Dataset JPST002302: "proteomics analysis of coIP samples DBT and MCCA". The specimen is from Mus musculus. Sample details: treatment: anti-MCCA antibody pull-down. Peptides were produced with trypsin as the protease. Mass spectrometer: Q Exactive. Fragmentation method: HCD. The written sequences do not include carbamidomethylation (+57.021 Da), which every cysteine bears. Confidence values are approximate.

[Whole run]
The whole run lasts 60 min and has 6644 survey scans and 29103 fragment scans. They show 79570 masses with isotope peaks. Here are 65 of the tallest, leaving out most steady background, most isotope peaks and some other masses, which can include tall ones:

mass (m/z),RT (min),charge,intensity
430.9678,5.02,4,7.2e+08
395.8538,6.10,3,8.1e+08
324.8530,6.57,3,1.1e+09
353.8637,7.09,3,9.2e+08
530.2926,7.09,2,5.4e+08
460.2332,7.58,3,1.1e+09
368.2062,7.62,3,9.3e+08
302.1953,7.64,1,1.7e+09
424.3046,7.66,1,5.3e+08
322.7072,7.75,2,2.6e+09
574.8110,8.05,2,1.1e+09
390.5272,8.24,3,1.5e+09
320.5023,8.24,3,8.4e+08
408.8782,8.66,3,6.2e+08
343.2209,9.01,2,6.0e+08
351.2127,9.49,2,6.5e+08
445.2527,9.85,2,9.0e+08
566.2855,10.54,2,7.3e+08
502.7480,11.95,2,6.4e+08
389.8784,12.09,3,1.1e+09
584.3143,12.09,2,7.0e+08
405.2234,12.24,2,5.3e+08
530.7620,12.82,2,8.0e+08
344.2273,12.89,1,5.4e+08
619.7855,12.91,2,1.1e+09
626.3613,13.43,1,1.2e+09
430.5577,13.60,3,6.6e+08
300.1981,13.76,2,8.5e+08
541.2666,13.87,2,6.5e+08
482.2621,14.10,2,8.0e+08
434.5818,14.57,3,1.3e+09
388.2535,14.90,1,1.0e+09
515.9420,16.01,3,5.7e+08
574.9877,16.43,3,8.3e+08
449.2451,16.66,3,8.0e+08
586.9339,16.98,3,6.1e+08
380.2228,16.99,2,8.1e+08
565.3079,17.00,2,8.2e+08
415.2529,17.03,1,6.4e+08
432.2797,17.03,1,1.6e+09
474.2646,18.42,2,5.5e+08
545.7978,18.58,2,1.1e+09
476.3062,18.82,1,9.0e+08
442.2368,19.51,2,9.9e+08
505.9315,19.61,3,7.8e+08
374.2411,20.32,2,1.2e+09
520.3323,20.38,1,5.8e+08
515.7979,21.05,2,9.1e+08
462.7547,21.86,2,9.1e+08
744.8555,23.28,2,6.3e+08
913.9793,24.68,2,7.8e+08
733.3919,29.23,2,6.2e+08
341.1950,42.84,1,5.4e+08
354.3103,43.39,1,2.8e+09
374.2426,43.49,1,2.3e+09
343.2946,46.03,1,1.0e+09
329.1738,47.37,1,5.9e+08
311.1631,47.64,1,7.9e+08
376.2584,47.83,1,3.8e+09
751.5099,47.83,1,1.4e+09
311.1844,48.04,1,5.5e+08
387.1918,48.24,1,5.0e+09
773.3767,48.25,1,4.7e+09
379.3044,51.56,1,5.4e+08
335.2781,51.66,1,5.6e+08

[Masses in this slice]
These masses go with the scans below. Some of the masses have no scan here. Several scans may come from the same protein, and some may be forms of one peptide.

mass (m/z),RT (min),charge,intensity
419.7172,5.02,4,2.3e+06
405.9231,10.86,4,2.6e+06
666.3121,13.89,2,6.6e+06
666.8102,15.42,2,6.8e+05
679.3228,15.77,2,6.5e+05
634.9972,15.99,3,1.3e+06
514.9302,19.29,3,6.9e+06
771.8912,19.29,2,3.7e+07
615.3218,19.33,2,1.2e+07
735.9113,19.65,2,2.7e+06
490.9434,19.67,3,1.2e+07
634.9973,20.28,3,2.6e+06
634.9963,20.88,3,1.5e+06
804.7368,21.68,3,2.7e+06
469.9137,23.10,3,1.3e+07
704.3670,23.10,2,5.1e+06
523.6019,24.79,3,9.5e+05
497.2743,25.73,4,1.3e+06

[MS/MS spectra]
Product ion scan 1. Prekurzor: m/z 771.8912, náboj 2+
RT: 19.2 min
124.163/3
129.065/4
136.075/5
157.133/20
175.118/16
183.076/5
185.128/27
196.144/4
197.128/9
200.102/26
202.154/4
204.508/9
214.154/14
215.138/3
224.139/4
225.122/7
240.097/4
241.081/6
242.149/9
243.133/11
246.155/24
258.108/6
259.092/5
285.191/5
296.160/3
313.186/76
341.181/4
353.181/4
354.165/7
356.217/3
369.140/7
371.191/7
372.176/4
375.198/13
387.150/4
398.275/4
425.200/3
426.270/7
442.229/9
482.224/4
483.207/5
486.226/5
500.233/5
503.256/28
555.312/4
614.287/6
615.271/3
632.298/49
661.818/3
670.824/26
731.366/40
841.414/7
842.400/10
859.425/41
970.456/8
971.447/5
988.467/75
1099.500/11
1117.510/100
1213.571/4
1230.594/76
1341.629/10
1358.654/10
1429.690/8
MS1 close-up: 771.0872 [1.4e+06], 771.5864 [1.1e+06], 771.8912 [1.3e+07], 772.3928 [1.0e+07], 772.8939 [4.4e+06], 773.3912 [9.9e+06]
Likeliest peptide: IAQLEEQVEQEAR
Match probability: 0.99
From: Myosin-11 (Myh11, O08638)
Peaks accounted for:
a2+ 157.133
y1+ 175.118
b2+ 185.128
int AQ 200.102
int QL-CO 214.154
int LE-CO 215.138
int LE-H2O 225.122
int EQ-H2O 240.097
int EE-H2O 241.081
int QL 242.149
int LE 243.133
y2+ 246.155
int EQ 258.108
int EE 259.092
a3+ 285.191
b3-NH3+ 296.160
b3+ 313.186
int QLE-H2O 353.181
int LEE-H2O 354.165
int EEQ-H2O 369.140
int QLE 371.191
int LEE 372.176
y3+ 375.198
int EEQ 387.150
a4+ 398.275
b4+ 426.270
int AQLE 442.229
y4-NH3+ 486.226
int QLEE 500.233
y4+ 503.256
b5+ 555.312
y5-H2O+ 614.287
y5-NH3+ 615.271
y5+ 632.298
y11-H2O++ 670.824
y6+ 731.366
y7-H2O+ 841.414
y7-NH3+ 842.400
y7+ 859.425
y8-H2O+ 970.456
y8-NH3+ 971.447
y8+ 988.467
y9-H2O+ 1099.500
y9+ 1117.510
y10-NH3+ 1213.571
y10+ 1230.594
y11-NH3+ 1341.629
y11+ 1358.654
y12+ 1429.690

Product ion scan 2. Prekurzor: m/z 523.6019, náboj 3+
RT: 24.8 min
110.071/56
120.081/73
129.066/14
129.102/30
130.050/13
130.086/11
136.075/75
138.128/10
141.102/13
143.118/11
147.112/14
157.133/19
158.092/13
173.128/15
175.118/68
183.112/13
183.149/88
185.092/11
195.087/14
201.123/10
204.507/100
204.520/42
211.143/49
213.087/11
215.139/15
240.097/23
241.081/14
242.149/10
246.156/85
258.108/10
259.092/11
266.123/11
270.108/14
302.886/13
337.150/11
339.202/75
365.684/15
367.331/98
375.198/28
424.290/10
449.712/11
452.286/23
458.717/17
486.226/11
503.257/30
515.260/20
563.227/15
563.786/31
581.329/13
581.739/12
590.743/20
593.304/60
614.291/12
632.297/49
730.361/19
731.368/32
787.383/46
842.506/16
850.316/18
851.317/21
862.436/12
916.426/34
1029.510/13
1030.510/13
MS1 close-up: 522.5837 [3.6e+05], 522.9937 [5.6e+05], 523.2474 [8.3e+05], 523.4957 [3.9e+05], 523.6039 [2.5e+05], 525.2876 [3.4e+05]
Relative to scan 1, the neutral mass is about 26.02 Da heavier. The peaks in common include scan 1's y1+, y2+, y3+, y4+, y5+ and y6+. Moved by the same mass: that scan's b2+ to 211.143, b3+ to 339.202, b4+ to 452.286, b5+ to 581.329.
Likeliest peptide: (+26.02)-IAQLEEQVEQEAR
Match probability: 0.90
From: Myosin-11 (Myh11, O08638)
Peaks accounted for:
y1-NH3+ 158.092
y1+ 175.118
a2+ 183.149
b2+ 211.143
y2+ 246.156
b3+ 339.202
y3+ 375.198
a4+ 424.290
b4+ 452.286
y4-NH3+ 486.226
y4+ 503.257
b5+ 581.329
y5-H2O+ 614.291
y5+ 632.297
y6+ 731.368

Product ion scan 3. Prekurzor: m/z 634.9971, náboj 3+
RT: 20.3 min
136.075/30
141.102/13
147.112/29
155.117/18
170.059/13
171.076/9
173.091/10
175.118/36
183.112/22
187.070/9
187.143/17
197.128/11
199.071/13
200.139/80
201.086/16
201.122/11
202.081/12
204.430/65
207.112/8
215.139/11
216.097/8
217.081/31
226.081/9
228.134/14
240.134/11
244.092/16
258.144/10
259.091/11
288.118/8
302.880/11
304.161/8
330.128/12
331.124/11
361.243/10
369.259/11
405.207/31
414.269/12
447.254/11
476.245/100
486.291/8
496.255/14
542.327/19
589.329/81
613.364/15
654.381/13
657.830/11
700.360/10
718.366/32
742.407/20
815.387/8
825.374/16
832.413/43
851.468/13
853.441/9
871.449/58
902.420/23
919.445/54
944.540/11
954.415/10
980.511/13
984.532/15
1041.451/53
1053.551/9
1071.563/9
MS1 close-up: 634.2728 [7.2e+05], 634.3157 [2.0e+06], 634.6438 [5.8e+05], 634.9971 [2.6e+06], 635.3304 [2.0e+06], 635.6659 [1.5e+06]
Likeliest peptide: KATLQAEQ(+0.98)LSNELATER
Match probability: 0.99
From: Myosin-11 (Myh11, O08638)
Peaks accounted for:
int AT 173.091
y1+ 175.118
b2-NH3+ 183.112
int TL-CO 187.143
int TL-H2O 197.128
b2+ 200.139
int AE 201.086
int LS 201.122
int SN 202.081
int TL 215.139
int NE-CO 216.097
int NE-H2O 226.081
int NE 244.092
int EQ(+0.98) 259.091
y2+ 304.161
int AEQ(+0.98) 330.128
int SNE 331.124
y3+ 405.207
b4+ 414.269
y4+ 476.245
b5+ 542.327
y5+ 589.329
b6+ 613.364
b12++ 657.830
y6-H2O+ 700.360
y6+ 718.366
b7+ 742.407
y7-NH3+ 815.387
y7+ 832.413
b8-H2O+ 853.441
b8+ 871.449
y8-NH3+ 902.420
y8+ 919.445
b9+ 984.532
b10-H2O+ 1053.551
b10+ 1071.563

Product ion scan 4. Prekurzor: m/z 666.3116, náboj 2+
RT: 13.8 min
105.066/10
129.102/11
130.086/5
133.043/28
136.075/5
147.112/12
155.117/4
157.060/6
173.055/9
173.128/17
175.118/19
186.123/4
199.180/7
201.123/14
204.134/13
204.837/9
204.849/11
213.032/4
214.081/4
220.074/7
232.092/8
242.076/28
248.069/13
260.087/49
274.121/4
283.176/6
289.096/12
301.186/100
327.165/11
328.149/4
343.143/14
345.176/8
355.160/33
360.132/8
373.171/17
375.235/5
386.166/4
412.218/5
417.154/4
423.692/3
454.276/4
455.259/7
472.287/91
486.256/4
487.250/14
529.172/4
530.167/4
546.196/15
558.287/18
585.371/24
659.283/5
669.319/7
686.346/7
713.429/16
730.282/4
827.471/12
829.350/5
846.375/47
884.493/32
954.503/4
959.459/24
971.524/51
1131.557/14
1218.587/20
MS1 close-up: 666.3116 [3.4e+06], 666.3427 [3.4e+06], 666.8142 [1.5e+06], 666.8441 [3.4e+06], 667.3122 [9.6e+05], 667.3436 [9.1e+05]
Likeliest peptide: DGSLICQAGEPGK
Match probability: 0.90
From: Myomesin 2 (Myom2, Q14BI5)
Peaks accounted for:
y1-H2O+ 129.102
y1-NH3+ 130.086
C(cam) immonium 133.043
y1+ 147.112
b2+ 173.055
y2-H2O+ 186.123
y2+ 204.134
a3+ 232.092
b3-H2O+ 242.076
b3+ 260.087
int IC 274.121
y3-H2O+ 283.176
int CQ 289.096
y3+ 301.186
a4+ 345.176
b4-H2O+ 355.160
int CQA 360.132
b4+ 373.171
int QAGE 386.166
y4-H2O+ 412.218
int CQAG 417.154
y8++ 423.692
b5+ 486.256
y5+ 487.250
y6+ 558.287
y7-NH3+ 669.319
y7+ 686.346
y8-NH3+ 829.350
y8+ 846.375
y9+ 959.459
Likely co-fragmented peptide: ISCSGNQLPTVR [z=2] - y1+ 175.118, b2+ 201.123, y3+ 375.235, y4+ 472.287, y5+ 585.371, y6+ 713.429, y7+ 827.471, y8+ 884.493, y9+ 971.524, y10+ 1131.557, y11+ 1218.587

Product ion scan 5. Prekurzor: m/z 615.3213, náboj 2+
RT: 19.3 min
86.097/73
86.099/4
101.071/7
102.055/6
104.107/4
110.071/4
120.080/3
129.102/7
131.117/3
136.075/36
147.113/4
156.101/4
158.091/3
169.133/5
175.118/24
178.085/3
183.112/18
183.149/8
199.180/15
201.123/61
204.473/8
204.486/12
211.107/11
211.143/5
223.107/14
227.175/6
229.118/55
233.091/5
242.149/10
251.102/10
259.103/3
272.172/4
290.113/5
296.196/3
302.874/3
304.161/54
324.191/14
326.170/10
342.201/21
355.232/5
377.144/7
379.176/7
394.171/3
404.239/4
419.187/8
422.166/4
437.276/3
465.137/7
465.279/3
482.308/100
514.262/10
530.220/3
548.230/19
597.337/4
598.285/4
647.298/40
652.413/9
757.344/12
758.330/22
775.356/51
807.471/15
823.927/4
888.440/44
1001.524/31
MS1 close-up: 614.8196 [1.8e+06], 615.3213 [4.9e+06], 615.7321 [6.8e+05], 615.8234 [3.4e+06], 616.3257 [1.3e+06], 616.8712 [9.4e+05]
Likeliest peptide: EVLLQVEDER
Match probability: 0.99
From: Myosin-11 (Myh11, O08638)
Peaks accounted for:
L/I immonium 86.097
Q immonium 101.071
a1+ 102.055
y1-NH3+ 158.091
y1+ 175.118
int LL-CO 199.180
a2+ 201.123
b2-H2O+ 211.107
int LL 227.175
b2+ 229.118
int LQ 242.149
y2+ 304.161
b3-H2O+ 324.191
b3+ 342.201
int LLQ 355.232
y6-H2O++ 379.176
y3+ 419.187
b4-H2O+ 437.276
y4-H2O+ 530.220
y4+ 548.230
y5+ 647.298
y6-H2O+ 757.344
y6-NH3+ 758.330
y6+ 775.356
y7+ 888.440
y8+ 1001.524

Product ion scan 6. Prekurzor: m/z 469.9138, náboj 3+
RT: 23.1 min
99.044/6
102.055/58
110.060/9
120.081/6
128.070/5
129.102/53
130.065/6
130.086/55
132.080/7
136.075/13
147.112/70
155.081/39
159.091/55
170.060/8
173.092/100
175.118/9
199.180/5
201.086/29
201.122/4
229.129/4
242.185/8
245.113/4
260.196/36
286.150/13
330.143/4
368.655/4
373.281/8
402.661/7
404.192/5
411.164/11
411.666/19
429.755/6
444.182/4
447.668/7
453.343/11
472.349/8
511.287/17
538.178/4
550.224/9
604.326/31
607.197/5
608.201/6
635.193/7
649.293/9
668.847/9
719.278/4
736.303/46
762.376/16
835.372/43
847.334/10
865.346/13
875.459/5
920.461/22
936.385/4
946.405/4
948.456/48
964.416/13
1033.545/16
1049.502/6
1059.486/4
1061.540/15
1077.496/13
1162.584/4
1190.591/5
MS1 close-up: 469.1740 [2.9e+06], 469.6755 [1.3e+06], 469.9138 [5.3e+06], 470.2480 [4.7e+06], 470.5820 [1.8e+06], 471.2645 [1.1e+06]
Likeliest peptide: AEWYRDDVLLK
Match probability: 0.99
From: Myomesin 2 (Myom2, Q14BI5)
Peaks accounted for:
E immonium 102.055
y1-H2O+ 129.102
y1-NH3+ 130.086
Y immonium 136.075
y1+ 147.112
W immonium 159.091
a2+ 173.092
b2+ 201.086
y2-H2O+ 242.185
y2+ 260.196
y3+ 373.281
y7++ 429.755
y4+ 472.349
y8++ 511.287
b4+ 550.224
y9++ 604.326
y10++ 668.847
b7+ 936.385

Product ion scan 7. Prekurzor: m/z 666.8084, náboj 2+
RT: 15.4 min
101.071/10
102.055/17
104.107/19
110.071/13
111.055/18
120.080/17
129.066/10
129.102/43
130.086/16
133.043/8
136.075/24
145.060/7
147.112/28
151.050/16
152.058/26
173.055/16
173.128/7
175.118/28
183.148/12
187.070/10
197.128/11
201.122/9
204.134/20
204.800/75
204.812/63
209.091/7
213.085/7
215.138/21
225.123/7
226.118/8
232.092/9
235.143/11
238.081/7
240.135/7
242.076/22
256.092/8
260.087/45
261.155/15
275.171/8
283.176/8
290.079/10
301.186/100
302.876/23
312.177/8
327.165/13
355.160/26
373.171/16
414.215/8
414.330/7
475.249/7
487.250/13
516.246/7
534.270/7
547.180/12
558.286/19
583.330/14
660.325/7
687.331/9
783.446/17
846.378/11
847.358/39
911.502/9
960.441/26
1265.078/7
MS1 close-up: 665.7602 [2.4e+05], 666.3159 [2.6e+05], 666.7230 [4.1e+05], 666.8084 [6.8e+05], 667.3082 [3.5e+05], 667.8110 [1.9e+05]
Compared with scan 4, this peptide measures about 0.99 Da heavier. The peaks in common include that scan's b2+, b3+, b4+, y1+, y2+, y3+, y5+ and y6+. Shifted by that mass: that scan's y7+ to 687.331, y8+ to 847.358, y9+ to 960.441.
Likeliest peptide: DGSLICQ(+0.98)AGEPGK
Match probability: 0.99
From: Myomesin 2 (Myom2, Q14BI5)
Peaks accounted for:
E immonium 102.055
y1-H2O+ 129.102
y1-NH3+ 130.086
C(cam) immonium 133.043
a2+ 145.060
y1+ 147.112
b2+ 173.055
y2+ 204.134
a3+ 232.092
b3-H2O+ 242.076
b3+ 260.087
y3-H2O+ 283.176
y3+ 301.186
b4-H2O+ 355.160
b4+ 373.171
y5+ 487.250
int LICQ(+0.98) 516.246
y6+ 558.286
y7+ 687.331
y8+ 847.358
y9+ 960.441

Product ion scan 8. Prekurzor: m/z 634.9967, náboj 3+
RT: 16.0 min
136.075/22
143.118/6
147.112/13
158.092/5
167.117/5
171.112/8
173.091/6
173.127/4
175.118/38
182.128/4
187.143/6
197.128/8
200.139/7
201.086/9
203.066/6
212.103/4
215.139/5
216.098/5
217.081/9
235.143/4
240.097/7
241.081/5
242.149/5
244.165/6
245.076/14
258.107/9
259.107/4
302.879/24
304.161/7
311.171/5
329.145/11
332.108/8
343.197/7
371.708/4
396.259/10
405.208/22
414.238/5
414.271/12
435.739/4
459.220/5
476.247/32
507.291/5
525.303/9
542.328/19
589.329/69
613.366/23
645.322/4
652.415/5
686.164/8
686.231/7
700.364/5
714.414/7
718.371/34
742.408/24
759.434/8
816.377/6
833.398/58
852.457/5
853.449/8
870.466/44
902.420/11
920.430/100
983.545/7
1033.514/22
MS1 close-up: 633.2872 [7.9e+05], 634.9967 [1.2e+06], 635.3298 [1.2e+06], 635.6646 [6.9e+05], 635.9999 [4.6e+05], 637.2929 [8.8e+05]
Same precursor as scan 3, but 4 min earlier. A modification may sit on another residue here, which would move the fragments between the two sites. Recurring here: scan 3's b6+, b7+, y1+, y2+, y3+, y4+, y5+ and y6+.
Likeliest peptide: KATLQAEQLSN(+0.98)ELATER
Match probability: 0.99
From: Myosin-11 (Myh11, O08638)
Peaks accounted for:
y1-NH3+ 158.092
int AT 173.091
y1+ 175.118
b2-H2O+ 182.128
int TL-CO 187.143
int TL-H2O 197.128
b2+ 200.139
int AE 201.086
int SN(+0.98) 203.066
int TL 215.139
int N(+0.98)E-CO 217.081
int EQ-H2O 240.097
int LQ 242.149
int N(+0.98)E 245.076
int EQ 258.107
y2+ 304.161
int QAE 329.145
int SN(+0.98)E 332.108
int TLQ 343.197
b7++ 371.708
b4-H2O+ 396.259
y3+ 405.208
b4+ 414.271
b8++ 435.739
y4-NH3+ 459.220
y4+ 476.247
b5-NH3+ 525.303
b5+ 542.328
y5+ 589.329
b6+ 613.366
y6-H2O+ 700.364
a7+ 714.414
y6+ 718.371
b7+ 742.408
y7-NH3+ 816.377
y7+ 833.398
b8-H2O+ 852.457
b8+ 870.466
y8-H2O+ 902.420
y8+ 920.430
b9+ 983.545
y9+ 1033.514

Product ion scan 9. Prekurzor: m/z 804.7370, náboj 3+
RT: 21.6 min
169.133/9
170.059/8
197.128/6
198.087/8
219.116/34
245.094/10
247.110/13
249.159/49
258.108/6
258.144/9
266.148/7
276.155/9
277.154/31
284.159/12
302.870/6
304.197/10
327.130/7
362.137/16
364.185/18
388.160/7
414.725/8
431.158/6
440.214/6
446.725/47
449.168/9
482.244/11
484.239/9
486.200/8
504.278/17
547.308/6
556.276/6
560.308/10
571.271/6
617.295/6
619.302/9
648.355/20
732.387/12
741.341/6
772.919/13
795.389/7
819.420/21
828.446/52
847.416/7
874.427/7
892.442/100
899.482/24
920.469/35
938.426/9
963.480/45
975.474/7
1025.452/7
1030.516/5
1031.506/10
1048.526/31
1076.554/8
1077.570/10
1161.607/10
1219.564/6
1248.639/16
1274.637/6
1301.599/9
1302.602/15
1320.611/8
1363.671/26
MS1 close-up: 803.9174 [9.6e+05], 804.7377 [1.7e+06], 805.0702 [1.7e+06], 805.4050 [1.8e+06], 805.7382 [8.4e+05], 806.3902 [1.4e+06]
Likeliest peptide: unassigned

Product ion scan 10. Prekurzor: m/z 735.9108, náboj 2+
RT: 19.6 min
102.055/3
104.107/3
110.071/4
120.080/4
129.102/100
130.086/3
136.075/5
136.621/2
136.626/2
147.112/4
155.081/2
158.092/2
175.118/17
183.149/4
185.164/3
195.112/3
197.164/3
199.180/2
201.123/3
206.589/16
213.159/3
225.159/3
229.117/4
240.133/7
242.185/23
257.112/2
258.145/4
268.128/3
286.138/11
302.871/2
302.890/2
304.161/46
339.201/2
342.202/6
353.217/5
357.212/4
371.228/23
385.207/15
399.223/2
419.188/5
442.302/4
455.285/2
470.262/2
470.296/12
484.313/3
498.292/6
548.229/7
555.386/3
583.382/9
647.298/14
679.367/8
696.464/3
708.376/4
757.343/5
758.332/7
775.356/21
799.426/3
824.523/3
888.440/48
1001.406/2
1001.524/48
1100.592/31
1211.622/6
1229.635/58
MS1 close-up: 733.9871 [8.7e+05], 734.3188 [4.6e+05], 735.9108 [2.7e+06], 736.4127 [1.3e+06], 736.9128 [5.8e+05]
Against scan 5, the neutral mass is about 241.18 Da heavier. The peaks in common include scan 5's y1+, y2+, y3+, y4+, y5+, y6+, y7+ and y8+. Shifted by that mass: scan 5's b2+ to 470.296 (b4+ here), b3+ to 583.382 (b5+ here).
Likeliest peptide: LKEVLLQVEDER
Match probability: 0.99
From: Myosin-11 (Myh11, O08638)
Peaks accounted for:
E immonium 102.055
y1-NH3+ 158.092
y1+ 175.118
int VL-CO 185.164
int EV-CO 201.123
int VL 213.159
b2-NH3+ 225.159
int EV 229.117
int KE-H2O 240.133
b2+ 242.185
int KE 258.145
y2+ 304.161
int KEV-H2O 339.201
int EVL 342.202
b3-H2O+ 353.217
int KEV 357.212
b3+ 371.228
y3+ 419.188
a4+ 442.302
int EVLL 455.285
int LQVE 470.262
b4+ 470.296
y4+ 548.229
a5+ 555.386
b5+ 583.382
y5+ 647.298
y11++ 679.367
b6+ 696.464
y6-H2O+ 757.343
y6-NH3+ 758.332
y6+ 775.356
b7+ 824.523
y7+ 888.440
y8+ 1001.524
y9+ 1100.592
y10-H2O+ 1211.622
y10+ 1229.635

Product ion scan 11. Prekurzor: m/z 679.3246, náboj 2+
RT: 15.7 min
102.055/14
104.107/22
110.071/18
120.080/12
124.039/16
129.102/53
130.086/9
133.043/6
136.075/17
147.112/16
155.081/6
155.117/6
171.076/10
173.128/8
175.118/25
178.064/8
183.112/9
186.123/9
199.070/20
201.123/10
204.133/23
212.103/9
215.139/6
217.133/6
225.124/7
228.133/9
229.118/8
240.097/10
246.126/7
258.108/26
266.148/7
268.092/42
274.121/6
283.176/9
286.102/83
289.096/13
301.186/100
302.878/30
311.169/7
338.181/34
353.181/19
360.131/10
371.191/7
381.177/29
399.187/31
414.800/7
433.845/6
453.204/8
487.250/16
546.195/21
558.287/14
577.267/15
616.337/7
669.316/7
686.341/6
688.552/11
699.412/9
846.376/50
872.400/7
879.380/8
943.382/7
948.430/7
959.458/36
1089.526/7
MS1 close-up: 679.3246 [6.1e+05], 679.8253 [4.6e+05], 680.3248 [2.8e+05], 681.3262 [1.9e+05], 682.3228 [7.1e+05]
Compared with scan 4, this peptide measures about 26.03 Da heavier. Shared peaks include scan 4's y1+, y2+, y3+, y5+, y6+, y7+, y8+ and y9+. Moved by the same mass: that scan's b4+ to 399.187.
Likeliest peptide: (+26.02)-DGSLICQAGEPGK
Match probability: 0.85
From: Myomesin 2 (Myom2, Q14BI5)
Peaks accounted for:
E immonium 102.055
y1-H2O+ 129.102
y1-NH3+ 130.086
C(cam) immonium 133.043
y1+ 147.112
int PG 155.081
a2+ 171.076
int SL-CO 173.128
int SL-H2O 183.112
y2-H2O+ 186.123
b2+ 199.070
int SL 201.123
y2+ 204.133
int IC-CO 246.126
a3+ 258.108
b3-H2O+ 268.092
int IC 274.121
y3-H2O+ 283.176
b3+ 286.102
int CQ 289.096
y3+ 301.186
int CQA 360.131
a4+ 371.191
b4-H2O+ 381.177
b4+ 399.187
y5+ 487.250
y6+ 558.287
y7-NH3+ 669.316
y7+ 686.341
y8+ 846.376
y9+ 959.458

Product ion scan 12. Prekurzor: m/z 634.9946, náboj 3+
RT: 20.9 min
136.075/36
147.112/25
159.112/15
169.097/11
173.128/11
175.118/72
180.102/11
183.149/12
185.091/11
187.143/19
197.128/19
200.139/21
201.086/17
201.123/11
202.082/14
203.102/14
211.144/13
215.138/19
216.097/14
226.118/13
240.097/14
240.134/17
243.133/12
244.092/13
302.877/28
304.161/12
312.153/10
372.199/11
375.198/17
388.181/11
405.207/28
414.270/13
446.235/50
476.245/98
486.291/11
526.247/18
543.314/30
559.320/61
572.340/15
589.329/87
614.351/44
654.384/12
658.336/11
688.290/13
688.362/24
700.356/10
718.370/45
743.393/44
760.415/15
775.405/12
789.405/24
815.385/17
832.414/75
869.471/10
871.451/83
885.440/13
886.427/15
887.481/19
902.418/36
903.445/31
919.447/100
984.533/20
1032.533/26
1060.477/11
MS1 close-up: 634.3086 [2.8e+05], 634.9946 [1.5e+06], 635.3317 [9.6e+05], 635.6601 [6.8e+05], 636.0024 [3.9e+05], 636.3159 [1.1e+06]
Same precursor as scan 8, but 5 min later. A modification may sit on another residue here, which would move the fragments between the two sites. Shared peaks include that scan's b2+, b4+, y1+, y2+, y3+, y4+, y5+ and y6+.
Likeliest peptide: KATLQ(+0.98)AEQLSNELATER
Match probability: 0.98
From: Myosin-11 (Myh11, O08638)
Peaks accounted for:
int LS-CO 173.128
y1+ 175.118
int TL-CO 187.143
int TL-H2O 197.128
b2+ 200.139
int Q(+0.98)A 201.086
int LS 201.123
int SN 202.082
int TL 215.138
int NE-CO 216.097
int LQ(+0.98) 243.133
int NE 244.092
y2+ 304.161
b7++ 372.199
y3-NH3+ 388.181
y3+ 405.207
b4+ 414.270
y4+ 476.245
b5+ 543.314
y5+ 589.329
b6+ 614.351
y6-H2O+ 700.356
y6+ 718.370
b7+ 743.393
y7-NH3+ 815.385
y7+ 832.414
b8+ 871.451
y8-NH3+ 902.418
y8+ 919.447
b9+ 984.533
y9+ 1032.533

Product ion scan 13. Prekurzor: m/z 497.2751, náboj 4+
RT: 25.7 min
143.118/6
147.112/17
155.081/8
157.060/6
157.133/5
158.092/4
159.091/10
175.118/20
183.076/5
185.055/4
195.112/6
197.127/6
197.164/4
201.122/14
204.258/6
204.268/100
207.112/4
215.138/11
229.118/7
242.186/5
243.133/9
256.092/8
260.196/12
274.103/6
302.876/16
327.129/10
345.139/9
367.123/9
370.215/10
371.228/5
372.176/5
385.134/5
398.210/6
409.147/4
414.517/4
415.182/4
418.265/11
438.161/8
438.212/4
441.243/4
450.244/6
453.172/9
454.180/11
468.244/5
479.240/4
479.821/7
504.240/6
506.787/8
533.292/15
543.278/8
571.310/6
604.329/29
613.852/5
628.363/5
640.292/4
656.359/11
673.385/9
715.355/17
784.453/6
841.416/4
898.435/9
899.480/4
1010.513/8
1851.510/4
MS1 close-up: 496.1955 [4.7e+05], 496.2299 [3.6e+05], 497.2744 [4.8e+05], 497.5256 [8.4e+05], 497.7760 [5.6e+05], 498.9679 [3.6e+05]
Likeliest peptide: KLEGDLKDLELQADSAIK
Match probability: 0.99
From: Myosin-11 (Myh11, O08638)
Peaks accounted for:
y1+ 147.112
y4-NH3++ 201.122
b2+ 242.186
int ADS-H2O 256.092
y2+ 260.196
int ADS 274.103
int ADSA 345.139
b3+ 371.228
int LEGD 415.182
y4+ 418.265
b8-H2O++ 441.243
b8++ 450.244
b9++ 506.787
y5+ 533.292
b5+ 543.278
b10++ 571.310
y6+ 604.329
a6+ 628.363
b6+ 656.359
y7-NH3+ 715.355
b7+ 784.453
b8+ 899.480

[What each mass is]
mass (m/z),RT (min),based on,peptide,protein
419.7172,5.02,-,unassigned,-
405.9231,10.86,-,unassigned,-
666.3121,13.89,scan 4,DGSLICQAGEPGK,Myom2
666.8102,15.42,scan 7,DGSLICQ(+0.98)AGEPGK,Myom2
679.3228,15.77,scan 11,(+26.02)-DGSLICQAGEPGK,Myom2
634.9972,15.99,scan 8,KATLQAEQLSN(+0.98)ELATER,Myh11
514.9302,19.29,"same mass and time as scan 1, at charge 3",IAQLEEQVEQEAR,Myh11
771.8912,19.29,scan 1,IAQLEEQVEQEAR,Myh11
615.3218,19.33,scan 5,EVLLQVEDER,Myh11
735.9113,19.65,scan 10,LKEVLLQVEDER,Myh11
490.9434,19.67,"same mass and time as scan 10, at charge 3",LKEVLLQVEDER,Myh11
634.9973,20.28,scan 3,KATLQAEQ(+0.98)LSNELATER,Myh11
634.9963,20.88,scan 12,KATLQ(+0.98)AEQLSNELATER,Myh11
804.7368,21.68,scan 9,unassigned,-
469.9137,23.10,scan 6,AEWYRDDVLLK,Myom2
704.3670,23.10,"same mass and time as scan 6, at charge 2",AEWYRDDVLLK,Myom2
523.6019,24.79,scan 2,(+26.02)-IAQLEEQVEQEAR,Myh11
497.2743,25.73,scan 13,KLEGDLKDLELQADSAIK,Myh11

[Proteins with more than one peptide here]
- Scans 1, 2, 3, 5, 8, 10, 12 and 13: 5 peptides of Myosin-11 (Myh11, O08638). These scans cover residues 1621-1638, 1761-1777, 1823-1835 and 1851-1862 of its 1972 residues.
- Scans 4, 6, 7 and 11: 2 peptides of Myomesin 2 (Myom2, Q14BI5). These scans cover residues 190-202 and 314-324 of its 1463 residues.